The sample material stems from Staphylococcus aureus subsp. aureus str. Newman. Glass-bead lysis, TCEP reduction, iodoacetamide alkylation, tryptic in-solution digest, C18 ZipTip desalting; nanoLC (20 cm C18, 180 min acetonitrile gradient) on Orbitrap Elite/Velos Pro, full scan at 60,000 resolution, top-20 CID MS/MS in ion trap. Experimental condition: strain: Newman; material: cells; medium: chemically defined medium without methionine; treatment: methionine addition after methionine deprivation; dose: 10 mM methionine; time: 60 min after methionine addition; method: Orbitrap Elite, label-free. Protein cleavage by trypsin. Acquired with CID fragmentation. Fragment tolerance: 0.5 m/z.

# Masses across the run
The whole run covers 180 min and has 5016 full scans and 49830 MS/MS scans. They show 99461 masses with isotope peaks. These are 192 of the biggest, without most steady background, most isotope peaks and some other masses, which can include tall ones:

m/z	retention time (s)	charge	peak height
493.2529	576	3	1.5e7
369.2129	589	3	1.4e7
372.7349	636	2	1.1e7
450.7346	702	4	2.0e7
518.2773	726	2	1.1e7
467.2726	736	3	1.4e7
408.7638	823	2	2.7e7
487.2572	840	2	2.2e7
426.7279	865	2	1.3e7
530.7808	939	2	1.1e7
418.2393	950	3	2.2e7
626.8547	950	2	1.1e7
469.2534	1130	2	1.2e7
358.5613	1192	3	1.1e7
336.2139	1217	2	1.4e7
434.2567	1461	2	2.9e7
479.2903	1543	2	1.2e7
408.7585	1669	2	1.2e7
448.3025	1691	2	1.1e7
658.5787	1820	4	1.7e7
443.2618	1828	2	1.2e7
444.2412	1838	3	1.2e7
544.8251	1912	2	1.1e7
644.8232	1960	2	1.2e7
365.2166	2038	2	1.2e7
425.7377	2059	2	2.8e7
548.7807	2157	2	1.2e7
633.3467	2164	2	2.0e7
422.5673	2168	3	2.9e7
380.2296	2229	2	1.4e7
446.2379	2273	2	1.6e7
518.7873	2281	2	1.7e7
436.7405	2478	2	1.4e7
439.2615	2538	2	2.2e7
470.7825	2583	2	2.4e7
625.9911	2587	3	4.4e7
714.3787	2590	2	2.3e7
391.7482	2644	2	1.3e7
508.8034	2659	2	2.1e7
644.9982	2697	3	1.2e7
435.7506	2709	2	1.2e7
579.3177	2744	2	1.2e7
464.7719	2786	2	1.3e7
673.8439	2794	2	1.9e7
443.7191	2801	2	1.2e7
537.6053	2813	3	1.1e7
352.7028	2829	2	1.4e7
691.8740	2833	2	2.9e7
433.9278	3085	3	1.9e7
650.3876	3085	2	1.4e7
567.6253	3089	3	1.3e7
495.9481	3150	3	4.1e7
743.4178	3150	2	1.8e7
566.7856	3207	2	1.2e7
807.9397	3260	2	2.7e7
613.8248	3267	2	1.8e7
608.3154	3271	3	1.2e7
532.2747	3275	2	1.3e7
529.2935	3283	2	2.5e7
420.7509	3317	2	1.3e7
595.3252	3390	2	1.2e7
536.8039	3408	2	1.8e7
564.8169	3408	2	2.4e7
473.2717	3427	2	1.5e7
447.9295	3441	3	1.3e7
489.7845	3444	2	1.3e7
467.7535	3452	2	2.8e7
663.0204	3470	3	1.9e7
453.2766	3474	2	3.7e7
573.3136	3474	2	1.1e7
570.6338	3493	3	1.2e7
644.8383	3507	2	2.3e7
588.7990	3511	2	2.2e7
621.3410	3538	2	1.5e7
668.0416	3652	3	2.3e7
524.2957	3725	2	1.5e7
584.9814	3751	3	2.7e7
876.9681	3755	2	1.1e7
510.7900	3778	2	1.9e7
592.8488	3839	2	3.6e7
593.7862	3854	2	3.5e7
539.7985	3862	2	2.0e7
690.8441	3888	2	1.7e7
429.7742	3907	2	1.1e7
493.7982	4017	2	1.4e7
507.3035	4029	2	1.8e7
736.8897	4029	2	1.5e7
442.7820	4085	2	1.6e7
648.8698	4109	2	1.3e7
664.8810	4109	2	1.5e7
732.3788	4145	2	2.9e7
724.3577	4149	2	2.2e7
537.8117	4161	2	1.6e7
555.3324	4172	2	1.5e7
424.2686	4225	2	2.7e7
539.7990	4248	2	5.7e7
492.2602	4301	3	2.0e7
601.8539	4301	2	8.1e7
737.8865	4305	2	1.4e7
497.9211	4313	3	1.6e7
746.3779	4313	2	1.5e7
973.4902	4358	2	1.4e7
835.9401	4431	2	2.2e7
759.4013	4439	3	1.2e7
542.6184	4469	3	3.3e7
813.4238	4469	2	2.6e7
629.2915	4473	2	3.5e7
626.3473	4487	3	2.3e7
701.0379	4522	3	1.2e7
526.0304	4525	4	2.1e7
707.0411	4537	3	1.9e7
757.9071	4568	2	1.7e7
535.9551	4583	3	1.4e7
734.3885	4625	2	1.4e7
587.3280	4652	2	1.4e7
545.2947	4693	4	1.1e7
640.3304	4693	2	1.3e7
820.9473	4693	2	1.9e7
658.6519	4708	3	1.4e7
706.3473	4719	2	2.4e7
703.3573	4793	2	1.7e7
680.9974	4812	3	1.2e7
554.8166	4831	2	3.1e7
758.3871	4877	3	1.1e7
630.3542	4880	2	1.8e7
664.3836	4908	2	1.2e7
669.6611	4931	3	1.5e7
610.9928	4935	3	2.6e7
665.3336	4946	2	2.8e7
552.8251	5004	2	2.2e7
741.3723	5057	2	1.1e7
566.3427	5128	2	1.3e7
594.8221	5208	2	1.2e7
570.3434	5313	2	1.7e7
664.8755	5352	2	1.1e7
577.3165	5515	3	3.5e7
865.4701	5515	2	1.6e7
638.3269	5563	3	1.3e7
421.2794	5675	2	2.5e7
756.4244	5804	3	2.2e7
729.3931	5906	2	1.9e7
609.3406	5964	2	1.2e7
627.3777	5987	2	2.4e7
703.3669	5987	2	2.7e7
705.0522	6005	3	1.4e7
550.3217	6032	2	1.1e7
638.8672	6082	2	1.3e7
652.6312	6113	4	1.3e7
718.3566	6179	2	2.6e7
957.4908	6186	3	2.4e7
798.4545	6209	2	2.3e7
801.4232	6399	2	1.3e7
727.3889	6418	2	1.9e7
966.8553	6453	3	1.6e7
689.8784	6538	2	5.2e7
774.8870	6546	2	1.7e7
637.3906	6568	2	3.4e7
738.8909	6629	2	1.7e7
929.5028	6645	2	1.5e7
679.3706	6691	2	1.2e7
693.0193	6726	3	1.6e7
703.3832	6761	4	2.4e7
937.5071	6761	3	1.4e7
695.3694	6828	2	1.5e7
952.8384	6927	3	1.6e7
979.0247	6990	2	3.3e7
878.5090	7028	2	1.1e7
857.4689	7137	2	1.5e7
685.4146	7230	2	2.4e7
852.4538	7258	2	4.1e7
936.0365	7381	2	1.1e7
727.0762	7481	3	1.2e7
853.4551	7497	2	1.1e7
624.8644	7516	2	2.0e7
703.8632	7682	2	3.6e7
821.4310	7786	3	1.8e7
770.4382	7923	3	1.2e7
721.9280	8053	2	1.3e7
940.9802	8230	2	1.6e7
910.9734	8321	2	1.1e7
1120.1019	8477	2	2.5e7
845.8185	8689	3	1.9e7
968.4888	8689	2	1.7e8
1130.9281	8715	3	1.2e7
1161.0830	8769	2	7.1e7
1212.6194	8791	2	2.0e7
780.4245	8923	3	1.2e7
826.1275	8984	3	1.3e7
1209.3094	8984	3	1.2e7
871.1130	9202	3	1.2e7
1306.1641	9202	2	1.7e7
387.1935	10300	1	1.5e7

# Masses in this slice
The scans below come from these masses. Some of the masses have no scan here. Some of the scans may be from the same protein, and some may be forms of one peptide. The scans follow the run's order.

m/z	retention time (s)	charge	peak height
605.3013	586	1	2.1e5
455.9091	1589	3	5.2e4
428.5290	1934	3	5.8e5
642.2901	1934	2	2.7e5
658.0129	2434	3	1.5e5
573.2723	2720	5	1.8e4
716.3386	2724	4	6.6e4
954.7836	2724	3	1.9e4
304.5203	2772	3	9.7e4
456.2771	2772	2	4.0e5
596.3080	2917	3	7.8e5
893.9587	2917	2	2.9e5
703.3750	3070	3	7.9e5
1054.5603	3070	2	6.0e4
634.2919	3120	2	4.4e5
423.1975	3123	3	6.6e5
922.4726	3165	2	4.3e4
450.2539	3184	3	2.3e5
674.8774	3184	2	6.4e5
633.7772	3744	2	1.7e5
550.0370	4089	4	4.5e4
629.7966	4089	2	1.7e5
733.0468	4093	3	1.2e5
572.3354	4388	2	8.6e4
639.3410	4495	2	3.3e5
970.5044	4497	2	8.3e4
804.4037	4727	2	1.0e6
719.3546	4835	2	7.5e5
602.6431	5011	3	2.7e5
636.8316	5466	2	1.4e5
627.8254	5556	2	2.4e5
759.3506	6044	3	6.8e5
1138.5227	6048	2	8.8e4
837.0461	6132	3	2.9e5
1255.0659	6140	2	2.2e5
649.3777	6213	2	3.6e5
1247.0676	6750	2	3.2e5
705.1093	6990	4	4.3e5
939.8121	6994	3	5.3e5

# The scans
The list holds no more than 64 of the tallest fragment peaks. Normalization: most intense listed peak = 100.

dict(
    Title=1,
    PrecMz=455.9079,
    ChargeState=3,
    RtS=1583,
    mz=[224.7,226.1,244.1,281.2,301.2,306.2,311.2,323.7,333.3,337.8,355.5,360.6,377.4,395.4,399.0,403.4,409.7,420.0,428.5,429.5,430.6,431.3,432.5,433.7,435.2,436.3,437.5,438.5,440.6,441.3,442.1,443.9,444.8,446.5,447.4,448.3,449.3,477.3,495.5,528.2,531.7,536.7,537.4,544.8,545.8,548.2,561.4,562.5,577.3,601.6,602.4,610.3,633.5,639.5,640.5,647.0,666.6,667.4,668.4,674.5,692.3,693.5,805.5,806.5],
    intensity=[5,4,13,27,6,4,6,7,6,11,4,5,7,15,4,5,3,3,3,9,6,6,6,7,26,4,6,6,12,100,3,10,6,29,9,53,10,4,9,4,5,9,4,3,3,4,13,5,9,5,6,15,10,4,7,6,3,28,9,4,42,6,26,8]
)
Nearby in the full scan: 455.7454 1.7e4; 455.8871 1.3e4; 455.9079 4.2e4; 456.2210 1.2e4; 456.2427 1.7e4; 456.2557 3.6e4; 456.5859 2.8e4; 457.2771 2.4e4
Peak assignments: b(4)++ 281.2 | b(2) 311.2 | b(5)++ or y(6)-H2O++ 337.8 | b(6)++ 395.4 | y(7)++ 403.4 | b(3) 448.3 | b(3) M+1 449.3 | b(8)++ 495.5 | b(4) 561.4 | b(4) M+1 562.5 | y(5) 577.3 | b(10)++ 610.3 | b(5) 674.5 | y(6) 692.3 | y(6) M+1 693.5 | y(7) 805.5 | y(7) M+1 806.5
ID: [Carbamidomethyl]-RPHILDAETEK (confidence 65%); alternatively RPH[Carbamidomethyl]ILDAETEK (confidence 5%); alternatively something unlisted (confidence 30%)
These differ only in where the modification sits.

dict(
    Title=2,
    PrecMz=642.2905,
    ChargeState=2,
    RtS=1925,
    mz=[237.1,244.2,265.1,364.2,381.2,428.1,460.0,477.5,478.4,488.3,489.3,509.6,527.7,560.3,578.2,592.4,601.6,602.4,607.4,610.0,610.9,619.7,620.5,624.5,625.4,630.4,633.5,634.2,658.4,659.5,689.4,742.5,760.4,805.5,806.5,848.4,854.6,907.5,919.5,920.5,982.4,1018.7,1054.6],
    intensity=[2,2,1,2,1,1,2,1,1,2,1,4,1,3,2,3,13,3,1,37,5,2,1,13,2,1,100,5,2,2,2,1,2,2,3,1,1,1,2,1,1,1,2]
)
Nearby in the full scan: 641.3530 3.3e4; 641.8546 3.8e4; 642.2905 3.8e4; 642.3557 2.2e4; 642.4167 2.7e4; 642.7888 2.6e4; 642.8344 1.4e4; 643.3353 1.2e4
Peak assignments: y(4) 560.3 | parent-H2O++ 633.5 | y(5) 689.4
ID: QTM[Oxidation]FAEFEHK (confidence 99%)

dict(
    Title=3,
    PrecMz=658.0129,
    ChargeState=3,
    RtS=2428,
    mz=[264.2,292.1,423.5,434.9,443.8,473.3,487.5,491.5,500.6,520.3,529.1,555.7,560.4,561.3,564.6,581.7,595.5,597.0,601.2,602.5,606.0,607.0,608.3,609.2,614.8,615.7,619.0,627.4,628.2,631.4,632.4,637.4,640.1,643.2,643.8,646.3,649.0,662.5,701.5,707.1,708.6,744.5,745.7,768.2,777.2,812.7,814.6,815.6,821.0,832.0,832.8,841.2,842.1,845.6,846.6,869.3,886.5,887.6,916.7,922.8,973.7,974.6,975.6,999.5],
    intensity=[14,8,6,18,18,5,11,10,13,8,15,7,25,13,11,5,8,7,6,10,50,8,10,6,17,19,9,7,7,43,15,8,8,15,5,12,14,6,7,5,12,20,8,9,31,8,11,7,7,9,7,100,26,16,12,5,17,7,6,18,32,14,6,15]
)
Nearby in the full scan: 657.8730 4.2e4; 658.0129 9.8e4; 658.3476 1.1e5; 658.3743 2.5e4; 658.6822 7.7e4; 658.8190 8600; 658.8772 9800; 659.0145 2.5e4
Peak assignments: a(2) 264.2 | b(2) 292.1 | y(8)++ 423.5 | y(13)+++ or b(8)-H2O++ 434.9 | b(8)++ 443.8 | y(10)++ 487.5 | b(9)-H2O++ 491.5 | b(9)++ 500.6 | b(10)++ 529.1 | y(5) 560.4 | b(11)++ 564.6 | b(12)-H2O++ 606.0 | b(12)++ 614.8 | y(18)+++ 615.7 | y(6) 631.4 | y(6) M+1 632.4 | b(13)-H2O++ 662.5 | b(14)++ 707.1 | y(14)++ 708.6 | y(7) 744.5 | y(7) M+1 745.7 | y(15)++ 777.2 | y(16)++ 812.7 | y(17)++ 841.2 | y(8) 845.6 | b(8)-NH3 869.3 | b(8) 886.5 | b(8) M+1 887.6 | y(9) 916.7 | y(18)++ 922.8 | y(10) 973.7 | y(10) M+1 974.6 | b(9) 999.5
ID: [Carbamidomethyl]-AYGAHNNTLGATLAGEVKK (confidence 80%); alternatively something unlisted (confidence 20%)

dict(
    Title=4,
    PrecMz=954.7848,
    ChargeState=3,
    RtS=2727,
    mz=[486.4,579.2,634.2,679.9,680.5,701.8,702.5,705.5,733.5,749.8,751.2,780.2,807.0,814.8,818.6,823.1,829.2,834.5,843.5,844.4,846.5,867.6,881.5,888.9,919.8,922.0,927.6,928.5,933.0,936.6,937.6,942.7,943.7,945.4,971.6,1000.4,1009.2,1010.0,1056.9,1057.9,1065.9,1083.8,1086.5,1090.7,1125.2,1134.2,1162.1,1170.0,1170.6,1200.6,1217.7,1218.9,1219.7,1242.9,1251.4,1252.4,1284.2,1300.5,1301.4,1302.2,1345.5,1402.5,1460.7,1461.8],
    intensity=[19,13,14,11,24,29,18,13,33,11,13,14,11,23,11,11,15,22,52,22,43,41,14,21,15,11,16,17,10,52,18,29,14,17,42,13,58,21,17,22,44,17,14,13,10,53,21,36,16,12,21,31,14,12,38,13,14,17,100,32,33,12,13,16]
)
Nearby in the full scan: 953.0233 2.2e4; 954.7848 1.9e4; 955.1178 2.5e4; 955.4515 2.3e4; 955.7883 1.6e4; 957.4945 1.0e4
Peak assignments: y(8)++ 486.4 | y(5) 579.2 | y(6) 680.5 | y(12)++ 701.8 | b(6) 733.5 | a(7) 818.6 | y(7) 843.5 | y(7) M+1 844.4 | b(7) 846.5 | y(22)+++ 867.6 | b(15)++ 888.9 | y(23)+++ 922.0 | y(8) 971.6 | y(17)++ 1009.2 | y(18)++ 1065.9 | y(9) 1086.5 | y(19)++ 1134.2 | y(20)++ 1170.0 | y(10) 1200.6 | b(10) 1217.7 | y(21)++ 1251.4 | b(22)++ or y(11) 1301.4 | y(12) 1402.5 | b(12) 1460.7
ID: VYVYAHLKQDQDTTNDKYTGMESR (confidence 99%)

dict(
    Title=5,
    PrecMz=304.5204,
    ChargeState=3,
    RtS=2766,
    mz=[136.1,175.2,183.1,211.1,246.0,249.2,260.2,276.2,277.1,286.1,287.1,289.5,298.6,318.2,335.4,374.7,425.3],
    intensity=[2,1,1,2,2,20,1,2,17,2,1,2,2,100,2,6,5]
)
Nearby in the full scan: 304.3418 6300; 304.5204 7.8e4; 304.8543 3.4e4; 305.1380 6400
Peak assignments: a(2) 249.2 | b(2) 277.1 | y(5)++ 318.2 | y(6)++ 374.7 | y(3) 425.3
ID: YLPLLHR (confidence 98%)

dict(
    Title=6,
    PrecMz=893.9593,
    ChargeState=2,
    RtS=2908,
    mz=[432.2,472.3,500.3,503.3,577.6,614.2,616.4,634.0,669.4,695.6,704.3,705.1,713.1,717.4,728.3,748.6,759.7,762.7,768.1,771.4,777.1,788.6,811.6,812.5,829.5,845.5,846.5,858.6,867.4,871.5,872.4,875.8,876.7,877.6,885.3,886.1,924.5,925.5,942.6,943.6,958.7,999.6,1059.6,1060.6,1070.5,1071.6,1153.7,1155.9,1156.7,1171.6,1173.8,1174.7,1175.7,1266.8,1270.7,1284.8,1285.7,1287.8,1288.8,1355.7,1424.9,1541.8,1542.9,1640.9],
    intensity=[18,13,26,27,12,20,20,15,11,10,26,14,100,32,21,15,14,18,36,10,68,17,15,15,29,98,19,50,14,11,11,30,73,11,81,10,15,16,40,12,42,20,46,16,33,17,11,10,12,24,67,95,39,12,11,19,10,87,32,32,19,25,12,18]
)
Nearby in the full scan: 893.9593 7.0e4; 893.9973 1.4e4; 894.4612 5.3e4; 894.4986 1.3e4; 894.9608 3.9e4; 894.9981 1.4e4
Peak assignments: y(4) 432.2 | a(5) 472.3 | b(5) 500.3 | y(5) 503.3 | b(6) 614.2 | y(6) 616.4 | y(14)++ 713.1 | y(7) 717.4 | b(7) 728.3 | y(15)++ 748.6 | y(8)-NH3 or b(16)++ 771.4 | y(16)++ 777.1 | y(8) 788.6 | b(8) 829.5 | y(9) 845.5 | y(9) M+1 846.5 | y(17)++ 858.6 | parent-H2O++ 885.3 | b(9)-H2O 924.5 | b(9)-NH3 925.5 | b(9) 942.6 | b(9) M+1 943.6 | y(10) 958.7 | b(10) 999.6 | y(11) 1059.6 | y(11) M+1 1060.6 | b(11) 1070.5 | b(11) M+1 1071.6 | b(12) 1171.6 | y(12) 1173.8 | y(13)-NH3 1270.7 | b(13) 1284.8 | b(13) M+1 1285.7 | y(13) 1287.8 | y(13) M+1 1288.8 | b(14) 1355.7 | y(14) 1424.9 | b(16) 1541.8 | b(16) M+1 1542.9 | b(17) 1640.9
ID: AYGAHNNTLGATLAGEVK (confidence 99%)

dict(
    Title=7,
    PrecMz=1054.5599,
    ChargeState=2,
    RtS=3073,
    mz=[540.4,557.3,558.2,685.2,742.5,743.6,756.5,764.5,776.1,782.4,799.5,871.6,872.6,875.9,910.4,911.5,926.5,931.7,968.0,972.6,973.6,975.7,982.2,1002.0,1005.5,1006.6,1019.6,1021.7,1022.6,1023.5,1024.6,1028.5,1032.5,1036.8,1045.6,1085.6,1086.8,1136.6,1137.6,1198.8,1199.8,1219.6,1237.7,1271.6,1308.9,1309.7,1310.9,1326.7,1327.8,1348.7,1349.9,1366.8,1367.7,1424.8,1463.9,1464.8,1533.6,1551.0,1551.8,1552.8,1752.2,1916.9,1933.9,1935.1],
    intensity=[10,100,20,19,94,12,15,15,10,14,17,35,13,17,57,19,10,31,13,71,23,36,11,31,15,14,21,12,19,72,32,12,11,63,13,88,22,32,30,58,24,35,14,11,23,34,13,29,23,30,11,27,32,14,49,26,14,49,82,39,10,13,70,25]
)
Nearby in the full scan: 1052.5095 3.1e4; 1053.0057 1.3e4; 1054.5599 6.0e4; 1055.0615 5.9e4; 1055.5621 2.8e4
Peak assignments: b(6)-H2O or y(5)-NH3 540.4 | y(5) 557.3 | y(7) 742.5 | y(7) M+1 743.6 | b(8)-H2O 764.5 | y(14)++ 776.1 | b(8) 782.4 | y(8) 871.6 | y(8) M+1 872.6 | y(16)++ 875.9 | b(9) 910.4 | b(9) M+1 911.5 | y(9) 972.6 | y(9) M+1 973.6 | y(18)++ 975.7 | b(10)-H2O 1005.5 | b(10) 1023.5 | b(10) M+1 1024.6 | parent-H2O++ 1045.6 | y(10) 1085.6 | y(10) M+1 1086.8 | b(11) 1136.6 | y(11) 1198.8 | y(11) M+1 1199.8 | b(12) 1237.7 | y(12)-NH3 1309.7 | y(12) 1326.7 | y(12) M+1 1327.8 | b(13)-H2O 1348.7 | b(13) 1366.8 | y(13) 1463.9 | y(13) M+1 1464.8 | y(14) 1551.0 | b(15) 1551.8 | b(15) M+1 1552.8 | b(19)-NH3 1916.9 | b(19) 1933.9 | b(19) M+1 1935.1
ID: SAAQSLSHQILTEGKPAVDR (confidence 99%)

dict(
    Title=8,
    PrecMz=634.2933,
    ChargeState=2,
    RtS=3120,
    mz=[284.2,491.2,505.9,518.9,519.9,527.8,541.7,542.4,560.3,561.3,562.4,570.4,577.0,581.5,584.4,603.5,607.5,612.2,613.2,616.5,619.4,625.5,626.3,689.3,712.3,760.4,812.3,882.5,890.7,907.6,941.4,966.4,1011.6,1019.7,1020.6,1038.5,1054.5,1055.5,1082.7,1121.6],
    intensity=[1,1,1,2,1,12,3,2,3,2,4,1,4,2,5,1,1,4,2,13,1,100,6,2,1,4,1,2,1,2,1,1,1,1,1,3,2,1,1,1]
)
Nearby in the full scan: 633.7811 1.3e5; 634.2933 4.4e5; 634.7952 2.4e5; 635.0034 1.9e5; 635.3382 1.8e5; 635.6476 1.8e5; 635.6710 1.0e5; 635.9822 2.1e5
Peak assignments: y(2) 284.2 | y(4)-H2O 542.4 | y(4) 560.3 | b(5)-NH3 562.4 | parent-H2O++ 625.5 | y(6) 760.4 | y(8) 1038.5
ID: QTMFAEFEHK (confidence 99%)

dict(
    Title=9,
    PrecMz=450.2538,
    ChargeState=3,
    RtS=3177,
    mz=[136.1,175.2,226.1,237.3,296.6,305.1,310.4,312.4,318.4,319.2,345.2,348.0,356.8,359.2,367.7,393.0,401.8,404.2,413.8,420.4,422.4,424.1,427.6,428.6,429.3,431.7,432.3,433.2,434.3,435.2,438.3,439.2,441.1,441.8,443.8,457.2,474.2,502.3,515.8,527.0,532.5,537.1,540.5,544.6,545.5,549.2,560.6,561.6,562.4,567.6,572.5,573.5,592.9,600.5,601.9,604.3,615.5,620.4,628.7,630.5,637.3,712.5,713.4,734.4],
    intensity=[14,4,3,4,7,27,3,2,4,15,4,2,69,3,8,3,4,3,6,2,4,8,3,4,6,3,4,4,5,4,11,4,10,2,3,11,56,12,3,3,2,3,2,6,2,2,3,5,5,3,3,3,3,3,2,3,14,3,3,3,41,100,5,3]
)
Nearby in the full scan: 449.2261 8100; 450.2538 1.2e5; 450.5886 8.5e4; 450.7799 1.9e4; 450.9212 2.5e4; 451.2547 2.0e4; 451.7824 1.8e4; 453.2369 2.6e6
Peak assignments: imm Y 136.1 | b(6)++ 319.2 | y(6)++ 356.8 | b(7)++ 367.7 | y(7)++ 438.3 | b(5)-NH3 457.2 | b(5) 474.2 | y(4) 502.3 | y(5) 615.5 | b(6) 637.3 | y(6) 712.5 | y(6) M+1 713.4 | b(7) 734.4
ID: KGSSNYPIEILK (confidence 99%)

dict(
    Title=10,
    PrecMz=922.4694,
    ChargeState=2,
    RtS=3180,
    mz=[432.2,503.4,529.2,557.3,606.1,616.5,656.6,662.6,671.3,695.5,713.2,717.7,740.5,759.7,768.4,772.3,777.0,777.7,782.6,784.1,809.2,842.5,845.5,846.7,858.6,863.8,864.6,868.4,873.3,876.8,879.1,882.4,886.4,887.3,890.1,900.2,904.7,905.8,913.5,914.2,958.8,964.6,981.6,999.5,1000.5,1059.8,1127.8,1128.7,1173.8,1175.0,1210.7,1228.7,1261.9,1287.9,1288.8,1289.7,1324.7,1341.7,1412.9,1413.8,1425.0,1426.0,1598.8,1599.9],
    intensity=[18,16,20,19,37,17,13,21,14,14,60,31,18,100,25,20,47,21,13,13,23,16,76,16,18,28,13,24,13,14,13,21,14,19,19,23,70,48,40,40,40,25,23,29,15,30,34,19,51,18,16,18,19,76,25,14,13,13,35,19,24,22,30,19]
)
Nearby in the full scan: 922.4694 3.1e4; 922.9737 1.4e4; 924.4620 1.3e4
Relative to scan 6, this peptide measures about 57.02 Da heavier. Recurring here: that scan's y(9), y(10), y(11), y(12), y(13), y(14), y(14)++ and y(16)++. Shifted by that mass: that scan's b(5) to 557.3, b(6) to 671.3, b(8) to 886.4, b(9) to 999.5, b(11) to 1127.8.
Peak assignments: y(4) 432.2 | y(5) 503.4 | b(5) 557.3 | y(6) 616.5 | b(6) 671.3 | y(14)++ 713.2 | y(7) 717.7 | b(7)-NH3 768.4 | y(16)++ 777.0 | y(9) 845.5 | a(8) or y(17)++ 858.6 | b(8) 886.4 | parent-H2O++ 913.5 | y(10) 958.8 | b(9)-H2O 981.6 | b(9) 999.5 | b(9) M+1 1000.5 | y(11) 1059.8 | b(11) 1127.8 | b(11) M+1 1128.7 | y(12) 1173.8 | y(12) M+1 1175.0 | b(12)-H2O 1210.7 | b(12) 1228.7 | y(13) 1287.9 | y(13) M+1 1288.8 | b(13)-NH3 1324.7 | b(13) 1341.7 | b(14) 1412.9 | b(14) M+1 1413.8 | y(14) 1425.0 | y(14) M+1 1426.0 | b(16) 1598.8 | b(16) M+1 1599.9
ID: [Carbamidomethyl]-AYGAHNNTLGATLAGEVK (confidence 60%); alternatively something unlisted (confidence 40%)

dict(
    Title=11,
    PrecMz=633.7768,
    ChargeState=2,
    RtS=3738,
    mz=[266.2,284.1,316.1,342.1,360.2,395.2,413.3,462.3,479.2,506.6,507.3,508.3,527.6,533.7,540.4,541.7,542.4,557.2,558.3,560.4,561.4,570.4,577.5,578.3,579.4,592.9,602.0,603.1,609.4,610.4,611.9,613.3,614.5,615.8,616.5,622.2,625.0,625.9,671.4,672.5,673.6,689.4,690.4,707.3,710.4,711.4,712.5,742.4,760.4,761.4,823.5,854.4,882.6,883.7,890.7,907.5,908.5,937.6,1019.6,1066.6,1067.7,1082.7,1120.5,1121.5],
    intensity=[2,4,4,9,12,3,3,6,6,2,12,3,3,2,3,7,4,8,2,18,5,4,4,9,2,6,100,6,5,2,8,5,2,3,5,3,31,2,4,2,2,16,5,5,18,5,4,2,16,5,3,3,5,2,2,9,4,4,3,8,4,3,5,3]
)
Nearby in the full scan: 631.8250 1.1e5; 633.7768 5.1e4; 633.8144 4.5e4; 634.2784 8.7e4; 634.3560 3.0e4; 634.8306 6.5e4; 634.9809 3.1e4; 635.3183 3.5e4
Relative to scan 8, this peptide measures about 1.03 Da lighter. Recurring here: scan 8's y(2), y(4) and y(6).
Peak assignments: y(2)-H2O 266.2 | y(2) 284.1 | b(3)-H2O 342.1 | b(3) 360.2 | y(3)-H2O 395.2 | y(3) 413.3 | a(4) 479.2 | b(4) 507.3 | b(4) M+1 508.3 | y(4)-H2O 542.4 | y(4) 560.4 | y(4) M+1 561.4 | b(5) 578.3 | b(5) M+1 579.4 | parent-H2O++ 625.0 | y(5)-H2O 671.4 | y(5)-H2O M+1 672.5 | y(5) 689.4 | b(6) 707.3 | y(6)-H2O 742.4 | y(6) 760.4 | y(6) M+1 761.4 | b(7) 854.4 | y(7) 907.5 | y(7) M+1 908.5 | b(9) 1120.5 | b(9) M+1 1121.5
ID: [Gln->pyro-Glu]-QTM[Oxidation]FAEFEHK (confidence 99%)

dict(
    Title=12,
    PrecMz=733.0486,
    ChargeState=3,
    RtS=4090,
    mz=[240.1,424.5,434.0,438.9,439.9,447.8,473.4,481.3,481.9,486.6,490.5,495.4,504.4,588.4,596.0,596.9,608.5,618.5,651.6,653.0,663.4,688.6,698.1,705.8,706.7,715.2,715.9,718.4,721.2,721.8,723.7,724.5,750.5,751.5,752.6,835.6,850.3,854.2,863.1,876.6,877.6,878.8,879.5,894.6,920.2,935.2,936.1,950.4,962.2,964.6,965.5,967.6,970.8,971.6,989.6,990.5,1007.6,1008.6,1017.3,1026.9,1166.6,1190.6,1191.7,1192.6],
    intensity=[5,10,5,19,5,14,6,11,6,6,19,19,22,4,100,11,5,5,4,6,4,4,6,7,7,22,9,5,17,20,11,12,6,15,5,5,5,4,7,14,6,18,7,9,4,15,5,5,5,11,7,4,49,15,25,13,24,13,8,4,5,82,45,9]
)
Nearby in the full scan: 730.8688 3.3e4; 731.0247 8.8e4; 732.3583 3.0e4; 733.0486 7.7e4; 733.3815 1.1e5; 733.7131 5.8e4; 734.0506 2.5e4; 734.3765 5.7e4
Peak assignments: b(2)-H2O 240.1 | b(8)++ 447.8 | y(4) 473.4 | y(12)+++ 481.3 | b(9)-H2O++ 495.4 | b(9)++ 504.4 | y(5) 588.4 | y(10)++ 596.0 | b(13)-H2O++ 715.2 | y(12)++ 721.2 | y(6) 751.5 | y(6) M+1 752.6 | b(15)++ 863.1 | b(8)-H2O 876.6 | y(15)++ 878.8 | b(8) 894.6 | b(16)++ 920.2 | y(16)++ 935.2 | y(8) 964.6 | y(8) M+1 965.5 | y(17)++ 970.8 | b(9)-H2O 989.6 | b(9)-H2O M+1 990.5 | b(9) 1007.6 | b(9) M+1 1008.6 | y(10) 1190.6 | y(10) M+1 1191.7
ID: EKALSNNHIPENVYDNLVK (confidence 99%)

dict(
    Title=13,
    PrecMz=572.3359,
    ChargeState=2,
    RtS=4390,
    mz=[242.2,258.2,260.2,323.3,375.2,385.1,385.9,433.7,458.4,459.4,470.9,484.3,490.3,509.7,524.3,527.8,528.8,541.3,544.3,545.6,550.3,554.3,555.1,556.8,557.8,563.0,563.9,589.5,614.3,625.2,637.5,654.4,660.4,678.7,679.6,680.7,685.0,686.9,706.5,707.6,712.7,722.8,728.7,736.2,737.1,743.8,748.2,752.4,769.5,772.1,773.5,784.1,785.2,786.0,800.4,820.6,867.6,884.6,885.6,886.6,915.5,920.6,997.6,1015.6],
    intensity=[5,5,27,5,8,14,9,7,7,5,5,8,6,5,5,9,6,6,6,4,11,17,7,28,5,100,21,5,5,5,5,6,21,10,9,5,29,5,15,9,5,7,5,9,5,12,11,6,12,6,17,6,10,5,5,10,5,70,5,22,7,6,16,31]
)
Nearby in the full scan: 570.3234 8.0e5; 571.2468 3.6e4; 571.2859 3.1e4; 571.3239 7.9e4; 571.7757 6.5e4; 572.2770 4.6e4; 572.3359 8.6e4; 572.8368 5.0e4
Peak assignments: y(2)-H2O 242.2 | b(2) 258.2 | y(2) 260.2 | y(3) 375.2 | b(4) 484.3 | y(4) 490.3 | b(5) 541.3 | parent-H2O++ 563.0 | b(6)-NH3 637.5 | b(6) 654.4 | y(6) 660.4 | b(7)-NH3 752.4 | b(7) 769.5 | y(7) 773.5 | b(8) 884.6 | b(8) M+1 885.6 | y(8) 886.6 | b(9) 997.6 | y(9) 1015.6
ID: KELLGLDDLK (confidence 99%)

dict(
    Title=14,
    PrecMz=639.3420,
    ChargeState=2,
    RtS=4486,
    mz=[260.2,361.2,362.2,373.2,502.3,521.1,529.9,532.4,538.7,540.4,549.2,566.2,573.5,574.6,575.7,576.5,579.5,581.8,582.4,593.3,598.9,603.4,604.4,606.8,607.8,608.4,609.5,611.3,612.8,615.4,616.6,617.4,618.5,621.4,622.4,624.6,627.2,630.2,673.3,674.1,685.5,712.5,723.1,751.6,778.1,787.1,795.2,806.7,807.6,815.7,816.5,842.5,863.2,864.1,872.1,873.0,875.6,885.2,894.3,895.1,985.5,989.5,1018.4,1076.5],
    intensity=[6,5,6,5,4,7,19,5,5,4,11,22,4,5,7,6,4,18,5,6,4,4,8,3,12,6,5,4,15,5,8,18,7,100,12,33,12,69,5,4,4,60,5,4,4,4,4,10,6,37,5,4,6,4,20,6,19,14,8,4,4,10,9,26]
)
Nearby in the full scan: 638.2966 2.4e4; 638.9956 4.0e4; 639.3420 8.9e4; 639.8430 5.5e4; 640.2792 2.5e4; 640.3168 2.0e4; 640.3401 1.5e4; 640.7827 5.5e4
Against scan 9, the neutral mass is about 71.07 Da lighter. Shared peaks include scan 9's y(4), y(5) and y(6). Shifted by that mass: that scan's b(6) to 566.2 (b(5) here).
Peak assignments: y(2) 260.2 | y(3) 373.2 | y(4) 502.3 | y(9)-H2O++ 529.9 | b(5)-NH3 549.2 | b(5) 566.2 | y(10)++ 582.4 | y(5) 615.4 | parent-H2O++ 630.2 | y(6) 712.5 | y(7) 875.6 | y(8) 989.5 | b(9) 1018.4 | y(9) 1076.5
ID: [Carbamidomethyl]-GSSNYPIEILK (confidence 65%); alternatively something unlisted (confidence 35%)

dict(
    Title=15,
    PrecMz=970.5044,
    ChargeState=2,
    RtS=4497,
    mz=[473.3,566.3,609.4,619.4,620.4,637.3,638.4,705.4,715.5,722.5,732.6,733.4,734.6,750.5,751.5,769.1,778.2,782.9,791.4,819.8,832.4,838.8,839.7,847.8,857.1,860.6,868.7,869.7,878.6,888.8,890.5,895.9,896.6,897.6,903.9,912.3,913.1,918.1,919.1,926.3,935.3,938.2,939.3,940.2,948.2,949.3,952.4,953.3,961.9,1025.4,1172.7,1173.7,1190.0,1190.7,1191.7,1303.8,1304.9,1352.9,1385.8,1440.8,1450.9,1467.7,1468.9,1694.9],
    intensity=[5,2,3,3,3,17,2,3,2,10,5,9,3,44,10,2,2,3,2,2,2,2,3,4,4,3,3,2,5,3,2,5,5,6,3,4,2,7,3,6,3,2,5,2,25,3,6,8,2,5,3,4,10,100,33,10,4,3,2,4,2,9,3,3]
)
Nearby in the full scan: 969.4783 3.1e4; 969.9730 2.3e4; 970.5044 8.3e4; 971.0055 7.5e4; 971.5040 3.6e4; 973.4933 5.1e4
Against scan 12, this peptide measures about 257.13 Da lighter. The peaks in common include scan 12's y(4), y(6), y(10) and y(15)++. Shifted by that mass: that scan's b(8) to 637.3 (b(6) here), b(9) to 750.5 (b(7) here).
Peak assignments: y(4) 473.3 | a(6) 609.4 | b(6)-H2O 619.4 | b(6)-NH3 620.4 | b(6) 637.3 | b(6) M+1 638.4 | a(7) 722.5 | b(7)-H2O 732.6 | b(7)-NH3 or y(6)-H2O 733.4 | b(7) 750.5 | y(6) 751.5 | y(13)++ 778.2 | y(15)++ 878.6 | y(10)-NH3 1173.7 | y(10) 1190.7 | y(10) M+1 1191.7 | y(11) 1303.8 | y(11) M+1 1304.9 | b(12) 1352.9 | y(12) 1440.8 | b(13) 1467.7 | b(13) M+1 1468.9 | b(15) 1694.9
ID: ALSNNHIPENVYDNLVK (confidence 90%)

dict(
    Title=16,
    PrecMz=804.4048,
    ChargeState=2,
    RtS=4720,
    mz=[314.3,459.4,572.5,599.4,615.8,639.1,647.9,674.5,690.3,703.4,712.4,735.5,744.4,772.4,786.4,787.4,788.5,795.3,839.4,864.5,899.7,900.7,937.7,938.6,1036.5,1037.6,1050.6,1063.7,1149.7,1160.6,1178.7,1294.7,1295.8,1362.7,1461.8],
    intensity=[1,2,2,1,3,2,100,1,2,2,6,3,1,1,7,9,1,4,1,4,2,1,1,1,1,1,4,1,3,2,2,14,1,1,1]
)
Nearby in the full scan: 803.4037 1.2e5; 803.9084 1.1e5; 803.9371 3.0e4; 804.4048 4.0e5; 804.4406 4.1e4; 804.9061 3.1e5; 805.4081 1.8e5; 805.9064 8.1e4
Peak assignments: y(11)-H2O++ 639.1 | y(11)++ 647.9 | y(12)++ 712.4 | y(6) 735.5 | b(7) 744.4 | parent-H2O++ 795.3 | y(7) 864.5 | y(9) 1050.6 | b(10) 1149.7 | y(11) 1294.7 | y(11) M+1 1295.8 | b(12) 1362.7 | b(13) 1461.8
ID: ALEPM[Oxidation]GEEYLNVVK (confidence 99%)

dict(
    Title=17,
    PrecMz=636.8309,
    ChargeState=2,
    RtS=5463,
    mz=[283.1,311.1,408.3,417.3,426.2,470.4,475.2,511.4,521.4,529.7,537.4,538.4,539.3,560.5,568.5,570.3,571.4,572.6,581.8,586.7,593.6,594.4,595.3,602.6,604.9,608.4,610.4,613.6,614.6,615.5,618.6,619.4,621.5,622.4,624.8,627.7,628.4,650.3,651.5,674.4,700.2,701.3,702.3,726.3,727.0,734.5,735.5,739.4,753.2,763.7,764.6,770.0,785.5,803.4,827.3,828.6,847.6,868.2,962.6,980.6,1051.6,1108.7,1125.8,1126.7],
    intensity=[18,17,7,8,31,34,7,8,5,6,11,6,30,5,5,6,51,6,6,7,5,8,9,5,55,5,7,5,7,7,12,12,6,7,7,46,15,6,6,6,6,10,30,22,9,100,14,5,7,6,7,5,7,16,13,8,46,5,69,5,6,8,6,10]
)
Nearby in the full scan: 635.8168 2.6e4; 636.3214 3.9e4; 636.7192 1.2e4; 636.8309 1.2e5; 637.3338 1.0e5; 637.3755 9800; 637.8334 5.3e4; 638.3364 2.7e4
Peak assignments: a(2) 283.1 | b(2) 311.1 | b(3)-H2O 408.3 | b(3) 426.2 | y(4) 470.4 | b(4) 539.3 | y(5) 571.4 | y(5) M+1 572.6 | parent-H2O++ 627.7 | b(5) 702.3 | y(6) 734.5 | y(6) M+1 735.5 | b(6) 803.4 | y(7) 847.6 | y(8) 962.6 | y(9) 1125.8 | b(9) 1126.7
ID: M[Oxidation]YDLYTPLIK (confidence 50%); alternatively M[Oxidation]YDIYTPLIK (confidence 50%)
The I/L forms fit the peaks equally well.

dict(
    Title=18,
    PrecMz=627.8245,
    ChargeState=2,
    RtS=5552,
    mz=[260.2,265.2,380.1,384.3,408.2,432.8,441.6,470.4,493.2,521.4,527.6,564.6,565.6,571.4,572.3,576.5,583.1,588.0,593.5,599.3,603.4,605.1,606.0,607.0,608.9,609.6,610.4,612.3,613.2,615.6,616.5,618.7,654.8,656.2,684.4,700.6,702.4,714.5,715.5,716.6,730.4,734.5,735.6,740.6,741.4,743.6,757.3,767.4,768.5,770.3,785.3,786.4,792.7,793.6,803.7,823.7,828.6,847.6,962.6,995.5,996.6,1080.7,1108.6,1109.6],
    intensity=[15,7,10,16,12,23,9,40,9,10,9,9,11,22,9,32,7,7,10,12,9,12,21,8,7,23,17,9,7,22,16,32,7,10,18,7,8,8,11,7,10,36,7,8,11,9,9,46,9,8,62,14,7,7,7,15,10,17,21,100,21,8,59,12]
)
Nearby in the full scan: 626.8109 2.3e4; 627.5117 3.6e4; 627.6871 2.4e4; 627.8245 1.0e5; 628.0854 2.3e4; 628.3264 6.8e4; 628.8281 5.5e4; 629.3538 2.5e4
Peak assignments: y(2) 260.2 | a(3) 380.1 | b(3) 408.2 | y(4) 470.4 | a(4) 493.2 | b(4) 521.4 | y(5) 571.4 | y(5) M+1 572.3 | parent-H2O++ 618.7 | b(5) 684.4 | y(6) 734.5 | y(6) M+1 735.6 | a(6) 757.3 | b(6)-H2O 767.4 | b(6)-H2O M+1 768.5 | b(6) 785.3 | b(6) M+1 786.4 | y(7) 847.6 | b(8) 995.5 | b(8) M+1 996.6 | b(9) 1108.6 | b(9) M+1 1109.6
ID: M[Oxidation]YD[Dehydrated]LYTPLIK (confidence 35%); alternatively M[Oxidation]YD[Dehydrated]IYTPLIK (confidence 35%); alternatively something unlisted (confidence 30%)
The I/L forms fit the peaks equally well.

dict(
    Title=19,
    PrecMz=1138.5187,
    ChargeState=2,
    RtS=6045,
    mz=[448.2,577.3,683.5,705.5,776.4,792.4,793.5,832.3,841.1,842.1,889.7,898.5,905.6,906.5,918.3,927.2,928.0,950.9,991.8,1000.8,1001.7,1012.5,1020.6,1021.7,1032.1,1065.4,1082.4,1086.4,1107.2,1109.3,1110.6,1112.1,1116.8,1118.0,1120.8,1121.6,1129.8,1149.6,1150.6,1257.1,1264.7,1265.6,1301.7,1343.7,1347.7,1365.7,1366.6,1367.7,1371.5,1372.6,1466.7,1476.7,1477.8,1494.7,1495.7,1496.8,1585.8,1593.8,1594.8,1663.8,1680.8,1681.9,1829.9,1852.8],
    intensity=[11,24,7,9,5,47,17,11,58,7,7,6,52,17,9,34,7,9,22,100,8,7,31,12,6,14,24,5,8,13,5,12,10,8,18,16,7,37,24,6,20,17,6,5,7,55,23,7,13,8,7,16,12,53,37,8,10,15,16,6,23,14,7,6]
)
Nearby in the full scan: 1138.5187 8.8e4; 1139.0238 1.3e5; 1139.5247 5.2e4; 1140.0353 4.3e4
Peak assignments: y(3) 448.2 | y(4) 577.3 | y(5) 705.5 | y(6) 792.4 | y(6) M+1 793.5 | y(14)++ 841.1 | y(15)-H2O++ 889.7 | y(15)++ 898.5 | y(7) 905.6 | y(7) M+1 906.5 | y(16)++ 927.2 | y(17)++ 1000.8 | b(9) 1012.5 | y(8) 1020.6 | y(8) M+1 1021.7 | parent-H2O++ 1129.8 | y(9) 1149.6 | y(9) M+1 1150.6 | y(10) 1264.7 | y(10) M+1 1265.6 | a(12) 1343.7 | y(11)-H2O 1347.7 | y(11) 1365.7 | y(11) M+1 1366.6 | b(12) 1371.5 | b(12) M+1 1372.6 | b(13)-H2O 1466.7 | y(12)-H2O 1476.7 | y(12)-H2O M+1 1477.8 | y(12) 1494.7 | y(12) M+1 1495.7 | y(13) 1593.8 | y(13) M+1 1594.8 | y(14)-NH3 1663.8 | y(14) 1680.8 | y(16) 1852.8
ID: LYFGDSVETDEDISKEWSR (confidence 99%)

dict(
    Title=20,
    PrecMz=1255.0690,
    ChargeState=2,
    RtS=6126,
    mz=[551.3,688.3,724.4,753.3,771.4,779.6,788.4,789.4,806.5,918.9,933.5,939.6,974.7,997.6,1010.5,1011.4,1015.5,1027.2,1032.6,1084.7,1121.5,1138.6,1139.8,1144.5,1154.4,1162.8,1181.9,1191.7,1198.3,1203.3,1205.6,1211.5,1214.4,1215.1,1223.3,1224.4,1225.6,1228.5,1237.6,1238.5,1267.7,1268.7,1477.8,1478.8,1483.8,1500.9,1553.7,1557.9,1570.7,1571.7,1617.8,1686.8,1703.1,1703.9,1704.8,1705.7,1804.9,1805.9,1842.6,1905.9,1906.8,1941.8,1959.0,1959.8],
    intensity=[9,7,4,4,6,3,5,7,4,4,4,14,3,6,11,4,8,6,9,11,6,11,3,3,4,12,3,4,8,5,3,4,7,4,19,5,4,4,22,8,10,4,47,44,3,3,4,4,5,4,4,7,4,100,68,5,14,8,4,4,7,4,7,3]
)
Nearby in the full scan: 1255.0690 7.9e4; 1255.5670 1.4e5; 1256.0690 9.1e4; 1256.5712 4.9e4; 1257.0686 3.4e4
Peak assignments: y(4) 551.3 | b(7)-NH3 688.3 | y(6) 779.6 | b(8)-H2O 788.4 | b(8)-NH3 789.4 | b(8) 806.5 | y(7) 939.6 | y(8) 1010.5 | y(8) M+1 1011.4 | b(10)-NH3 1015.5 | y(17)++ 1027.2 | b(10) 1032.6 | y(18)++ 1084.7 | y(9) 1138.6 | y(9) M+1 1139.8 | y(20)++ 1162.8 | y(21)++ 1198.3 | y(10) 1267.7 | y(10) M+1 1268.7 | y(12) 1477.8 | y(12) M+1 1478.8 | b(15)-NH3 1553.7 | b(15) 1570.7 | b(15) M+1 1571.7 | y(14)-NH3 1686.8 | y(14) 1703.9 | y(14) M+1 1704.8 | y(15) 1804.9 | y(15) M+1 1805.9 | y(16) 1905.9 | b(18) 1959.0 | b(18) M+1 1959.8
ID: NAGVDM[Oxidation]TTPEPIEQAC[Carbamidomethyl]EVFEQK (confidence 99%)

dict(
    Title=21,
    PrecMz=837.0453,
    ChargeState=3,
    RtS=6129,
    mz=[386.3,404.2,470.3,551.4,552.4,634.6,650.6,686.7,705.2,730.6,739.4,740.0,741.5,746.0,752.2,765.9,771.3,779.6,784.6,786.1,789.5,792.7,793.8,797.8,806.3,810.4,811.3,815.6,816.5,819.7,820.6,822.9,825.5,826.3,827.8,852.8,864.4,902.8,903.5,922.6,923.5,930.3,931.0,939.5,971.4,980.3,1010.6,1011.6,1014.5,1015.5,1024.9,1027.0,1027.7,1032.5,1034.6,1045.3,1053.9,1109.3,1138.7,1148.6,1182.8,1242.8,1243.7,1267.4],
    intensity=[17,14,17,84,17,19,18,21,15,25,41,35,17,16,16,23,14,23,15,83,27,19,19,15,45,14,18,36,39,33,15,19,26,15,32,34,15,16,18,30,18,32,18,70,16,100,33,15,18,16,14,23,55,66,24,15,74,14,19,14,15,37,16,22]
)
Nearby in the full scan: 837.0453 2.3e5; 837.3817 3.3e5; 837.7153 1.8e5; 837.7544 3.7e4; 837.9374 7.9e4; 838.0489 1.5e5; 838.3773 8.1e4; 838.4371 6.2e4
The same neutral mass as scan 20, in a different charge state and at about the same time. Recurring here: scan 20's b(8), b(10), y(4), y(6), y(7), y(8), y(9) and y(17)++.
Peak assignments: y(3)-H2O 386.3 | y(7)++ 470.3 | y(4) 551.4 | y(4) M+1 552.4 | y(5) 650.6 | b(13)++ 686.7 | y(12)-H2O++ 730.6 | y(12)++ 739.4 | b(14)-H2O++ 741.5 | y(6) 779.6 | b(15)++ 786.1 | b(8)-NH3 789.5 | b(8) 806.3 | y(14)++ 852.8 | b(9) 903.5 | b(17)++ 930.3 | y(7) 939.5 | b(18)++ 980.3 | y(8) 1010.6 | y(8) M+1 1011.6 | y(17)++ 1027.0 | b(10) 1032.5 | b(19)++ 1053.9 | b(20)-H2O++ 1109.3 | y(9) 1138.7
ID: NAGVDM[Oxidation]TTPEPIEQAC[Carbamidomethyl]EVFEQK (confidence 99%)

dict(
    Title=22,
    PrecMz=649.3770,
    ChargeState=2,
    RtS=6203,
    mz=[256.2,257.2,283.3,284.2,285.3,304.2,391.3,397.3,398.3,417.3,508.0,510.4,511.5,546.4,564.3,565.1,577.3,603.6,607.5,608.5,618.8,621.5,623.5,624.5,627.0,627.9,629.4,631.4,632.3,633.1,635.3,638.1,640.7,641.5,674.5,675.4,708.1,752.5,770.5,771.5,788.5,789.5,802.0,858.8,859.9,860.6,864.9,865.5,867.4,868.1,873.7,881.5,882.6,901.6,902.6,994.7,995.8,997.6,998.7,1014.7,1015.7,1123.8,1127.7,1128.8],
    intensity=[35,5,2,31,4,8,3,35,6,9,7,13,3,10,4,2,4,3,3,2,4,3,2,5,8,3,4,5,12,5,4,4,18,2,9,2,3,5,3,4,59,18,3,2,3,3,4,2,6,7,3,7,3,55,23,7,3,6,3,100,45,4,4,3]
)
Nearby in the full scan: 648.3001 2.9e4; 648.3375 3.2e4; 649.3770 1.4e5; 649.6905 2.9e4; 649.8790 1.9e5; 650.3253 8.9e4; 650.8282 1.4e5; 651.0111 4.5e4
Peak assignments: a(2) 256.2 | b(2) 284.2 | y(2) 304.2 | b(3) 397.3 | b(3) M+1 398.3 | y(3) 417.3 | b(4) 510.4 | b(4) M+1 511.5 | y(4) 546.4 | b(5)-NH3 607.5 | b(5) 624.5 | parent-H2O++ 640.7 | y(5) 674.5 | y(5) M+1 675.4 | b(6) 752.5 | y(6)-H2O 770.5 | y(6)-NH3 771.5 | y(6) 788.5 | y(6) M+1 789.5 | y(7) 901.6 | y(7) M+1 902.6 | b(8) 994.7 | b(8) M+1 995.8 | y(8)-NH3 997.6 | y(8)-NH3 M+1 998.7 | y(8) 1014.7 | y(8) M+1 1015.7 | b(9) 1123.8 | y(9) 1127.7 | y(9) M+1 1128.8
ID: [Carbamidomethyl]-LLLLNQELER (confidence 85%); alternatively something unlisted (confidence 15%)

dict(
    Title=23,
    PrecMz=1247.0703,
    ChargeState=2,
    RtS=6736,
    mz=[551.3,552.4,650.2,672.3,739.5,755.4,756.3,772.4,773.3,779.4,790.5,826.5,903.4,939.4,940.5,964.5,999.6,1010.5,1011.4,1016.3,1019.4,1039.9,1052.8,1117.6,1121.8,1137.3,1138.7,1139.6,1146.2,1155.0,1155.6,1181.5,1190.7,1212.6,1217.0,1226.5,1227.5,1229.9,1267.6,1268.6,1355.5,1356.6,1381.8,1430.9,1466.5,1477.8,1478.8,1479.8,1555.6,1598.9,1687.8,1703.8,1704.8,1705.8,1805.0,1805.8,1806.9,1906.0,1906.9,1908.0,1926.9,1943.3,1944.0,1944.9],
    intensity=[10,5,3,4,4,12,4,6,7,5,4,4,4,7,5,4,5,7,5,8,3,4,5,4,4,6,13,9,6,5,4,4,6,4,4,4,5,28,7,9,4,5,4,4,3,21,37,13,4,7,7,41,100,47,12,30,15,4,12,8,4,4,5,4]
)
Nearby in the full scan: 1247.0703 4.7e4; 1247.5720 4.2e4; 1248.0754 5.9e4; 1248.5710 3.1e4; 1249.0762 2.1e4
Compared with scan 21, this peptide measures about 15.99 Da lighter. The peaks in common include that scan's y(4), y(6), y(7), y(8), y(9) and y(12)++. Moved by the same mass: that scan's b(8) to 790.5, b(10) to 1016.3.
Peak assignments: y(4) 551.3 | y(4) M+1 552.4 | b(7)-NH3 672.3 | y(12)++ 739.5 | b(8)-H2O 772.4 | b(8)-NH3 773.3 | y(6) 779.4 | b(8) 790.5 | y(7) 939.4 | y(7) M+1 940.5 | b(10)-NH3 999.6 | y(8) 1010.5 | y(8) M+1 1011.4 | b(10) 1016.3 | y(9) 1138.7 | y(9) M+1 1139.6 | y(10) 1267.6 | y(12) 1477.8 | y(14) 1703.8 | y(15) 1805.0 | y(16) 1906.0
ID: NAGVDMTTPEPIEQAC[Carbamidomethyl]EVFEQK (confidence 99%)

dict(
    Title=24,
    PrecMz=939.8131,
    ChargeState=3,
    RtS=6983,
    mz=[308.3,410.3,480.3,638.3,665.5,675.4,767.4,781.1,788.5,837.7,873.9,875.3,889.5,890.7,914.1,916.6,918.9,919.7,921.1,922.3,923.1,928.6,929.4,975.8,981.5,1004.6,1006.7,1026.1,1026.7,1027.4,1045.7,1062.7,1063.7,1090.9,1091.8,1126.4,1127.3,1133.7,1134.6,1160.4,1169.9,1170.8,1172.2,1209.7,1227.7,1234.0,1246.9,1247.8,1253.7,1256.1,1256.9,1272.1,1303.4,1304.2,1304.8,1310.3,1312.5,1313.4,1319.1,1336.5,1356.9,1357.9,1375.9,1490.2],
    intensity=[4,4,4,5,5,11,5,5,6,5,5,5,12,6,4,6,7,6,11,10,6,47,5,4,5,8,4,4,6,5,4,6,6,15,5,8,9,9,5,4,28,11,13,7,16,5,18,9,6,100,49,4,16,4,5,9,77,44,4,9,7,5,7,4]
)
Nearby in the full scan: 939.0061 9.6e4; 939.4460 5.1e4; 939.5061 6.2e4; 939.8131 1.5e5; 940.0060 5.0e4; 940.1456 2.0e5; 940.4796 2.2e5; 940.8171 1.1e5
Peak assignments: b(3) 308.3 | b(5) 480.3 | b(7) 638.3 | b(13)++ 665.5 | y(6) 675.4 | b(8) 767.4 | y(7) 788.5 | y(8) 889.5 | y(8) M+1 890.7 | y(25)+++ 921.1 | y(17)++ 975.8 | b(10) 981.5 | y(9) 1004.6 | y(18)++ 1026.1 | y(19)++ 1090.9 | y(10) 1133.7 | y(10) M+1 1134.6 | y(21)++ 1169.9 | y(23)++ 1256.1 | y(24)-H2O++ 1303.4 | y(24)++ 1312.5 | b(25)++ 1336.5 | y(12) 1375.9
ID: GHIGDSAETLYNALELEDTLGTKLEK (confidence 99%)

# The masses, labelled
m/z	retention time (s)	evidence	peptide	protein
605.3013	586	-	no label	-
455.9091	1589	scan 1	[Carbamidomethyl]-RPHILDAETEK (uncertain)	Oligopeptidase F (A0A0H3KBV6), if the peptide is right
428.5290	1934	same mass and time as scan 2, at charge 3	QTM[Oxidation]FAEFEHK	Oligopeptidase F (A0A0H3KBV6)
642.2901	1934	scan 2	QTM[Oxidation]FAEFEHK	Oligopeptidase F (A0A0H3KBV6)
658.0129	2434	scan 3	[Carbamidomethyl]-AYGAHNNTLGATLAGEVKK (uncertain)	Oligopeptidase F (A0A0H3KBV6), if the peptide is right
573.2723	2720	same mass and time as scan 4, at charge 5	VYVYAHLKQDQDTTNDKYTGMESR	Oligopeptidase F (A0A0H3KBV6)
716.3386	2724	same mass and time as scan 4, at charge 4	VYVYAHLKQDQDTTNDKYTGMESR	Oligopeptidase F (A0A0H3KBV6)
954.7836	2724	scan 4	VYVYAHLKQDQDTTNDKYTGMESR	Oligopeptidase F (A0A0H3KBV6)
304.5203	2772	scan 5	YLPLLHR	Oligopeptidase F (A0A0H3KBV6)
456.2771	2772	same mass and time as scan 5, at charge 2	YLPLLHR	Oligopeptidase F (A0A0H3KBV6)
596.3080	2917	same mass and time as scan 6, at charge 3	AYGAHNNTLGATLAGEVK	Oligopeptidase F (A0A0H3KBV6)
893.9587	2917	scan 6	AYGAHNNTLGATLAGEVK	Oligopeptidase F (A0A0H3KBV6)
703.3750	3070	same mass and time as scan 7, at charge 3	SAAQSLSHQILTEGKPAVDR	Oligopeptidase F (A0A0H3KBV6)
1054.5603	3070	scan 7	SAAQSLSHQILTEGKPAVDR	Oligopeptidase F (A0A0H3KBV6)
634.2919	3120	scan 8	QTMFAEFEHK	Oligopeptidase F (A0A0H3KBV6)
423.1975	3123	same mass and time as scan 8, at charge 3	QTMFAEFEHK	Oligopeptidase F (A0A0H3KBV6)
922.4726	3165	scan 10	[Carbamidomethyl]-AYGAHNNTLGATLAGEVK (uncertain)	Oligopeptidase F (A0A0H3KBV6), if the peptide is right
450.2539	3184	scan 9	KGSSNYPIEILK	Oligopeptidase F (A0A0H3KBV6)
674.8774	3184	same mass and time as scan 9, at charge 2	KGSSNYPIEILK	Oligopeptidase F (A0A0H3KBV6)
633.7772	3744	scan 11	[Gln->pyro-Glu]-QTM[Oxidation]FAEFEHK	Oligopeptidase F (A0A0H3KBV6)
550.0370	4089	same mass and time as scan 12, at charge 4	EKALSNNHIPENVYDNLVK	Oligopeptidase F (A0A0H3KBV6)
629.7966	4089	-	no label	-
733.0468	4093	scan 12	EKALSNNHIPENVYDNLVK	Oligopeptidase F (A0A0H3KBV6)
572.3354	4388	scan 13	KELLGLDDLK	Oligopeptidase F (A0A0H3KBV6)
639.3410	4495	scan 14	[Carbamidomethyl]-GSSNYPIEILK (uncertain)	Oligopeptidase F (A0A0H3KBV6), if the peptide is right
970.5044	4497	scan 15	ALSNNHIPENVYDNLVK	Oligopeptidase F (A0A0H3KBV6)
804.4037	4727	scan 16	ALEPM[Oxidation]GEEYLNVVK	Oligopeptidase F (A0A0H3KBV6)
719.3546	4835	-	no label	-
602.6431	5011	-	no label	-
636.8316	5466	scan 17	M[Oxidation]YDLYTPLIK (I or L uncertain)	Oligopeptidase F (A0A0H3KBV6)
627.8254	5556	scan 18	M[Oxidation]YD[Dehydrated]LYTPLIK (only a guess)	Oligopeptidase F (A0A0H3KBV6), if the peptide is right
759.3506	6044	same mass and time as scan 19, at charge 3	LYFGDSVETDEDISKEWSR	Oligopeptidase F (A0A0H3KBV6)
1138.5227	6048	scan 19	LYFGDSVETDEDISKEWSR	Oligopeptidase F (A0A0H3KBV6)
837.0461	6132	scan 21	NAGVDM[Oxidation]TTPEPIEQAC[Carbamidomethyl]EVFEQK	Oligopeptidase F (A0A0H3KBV6)
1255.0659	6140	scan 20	NAGVDM[Oxidation]TTPEPIEQAC[Carbamidomethyl]EVFEQK	Oligopeptidase F (A0A0H3KBV6)
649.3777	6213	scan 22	[Carbamidomethyl]-LLLLNQELER	Oligopeptidase F (A0A0H3KBV6)
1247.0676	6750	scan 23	NAGVDMTTPEPIEQAC[Carbamidomethyl]EVFEQK	Oligopeptidase F (A0A0H3KBV6)
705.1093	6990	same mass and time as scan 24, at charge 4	GHIGDSAETLYNALELEDTLGTKLEK	Oligopeptidase F (A0A0H3KBV6)
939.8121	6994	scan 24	GHIGDSAETLYNALELEDTLGTKLEK	Oligopeptidase F (A0A0H3KBV6)

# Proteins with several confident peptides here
- Scans 2, 4, 5, 6, 7, 8, 9, 11, 12, 13, 15, 16, 17, 19, 20, 21, 22, 23 and 24: 15 peptides of Oligopeptidase F (NWMN_0870, A0A0H3KBV6). These scans cover residues 50-99, 226-243, 259-277, 282-288, 294-313, 331-344, 444-453, 461-470, 496-514, 532-551 and 559-592 of its 602 residues. Scans 1, 3, 10, 14 and 18 may belong here too.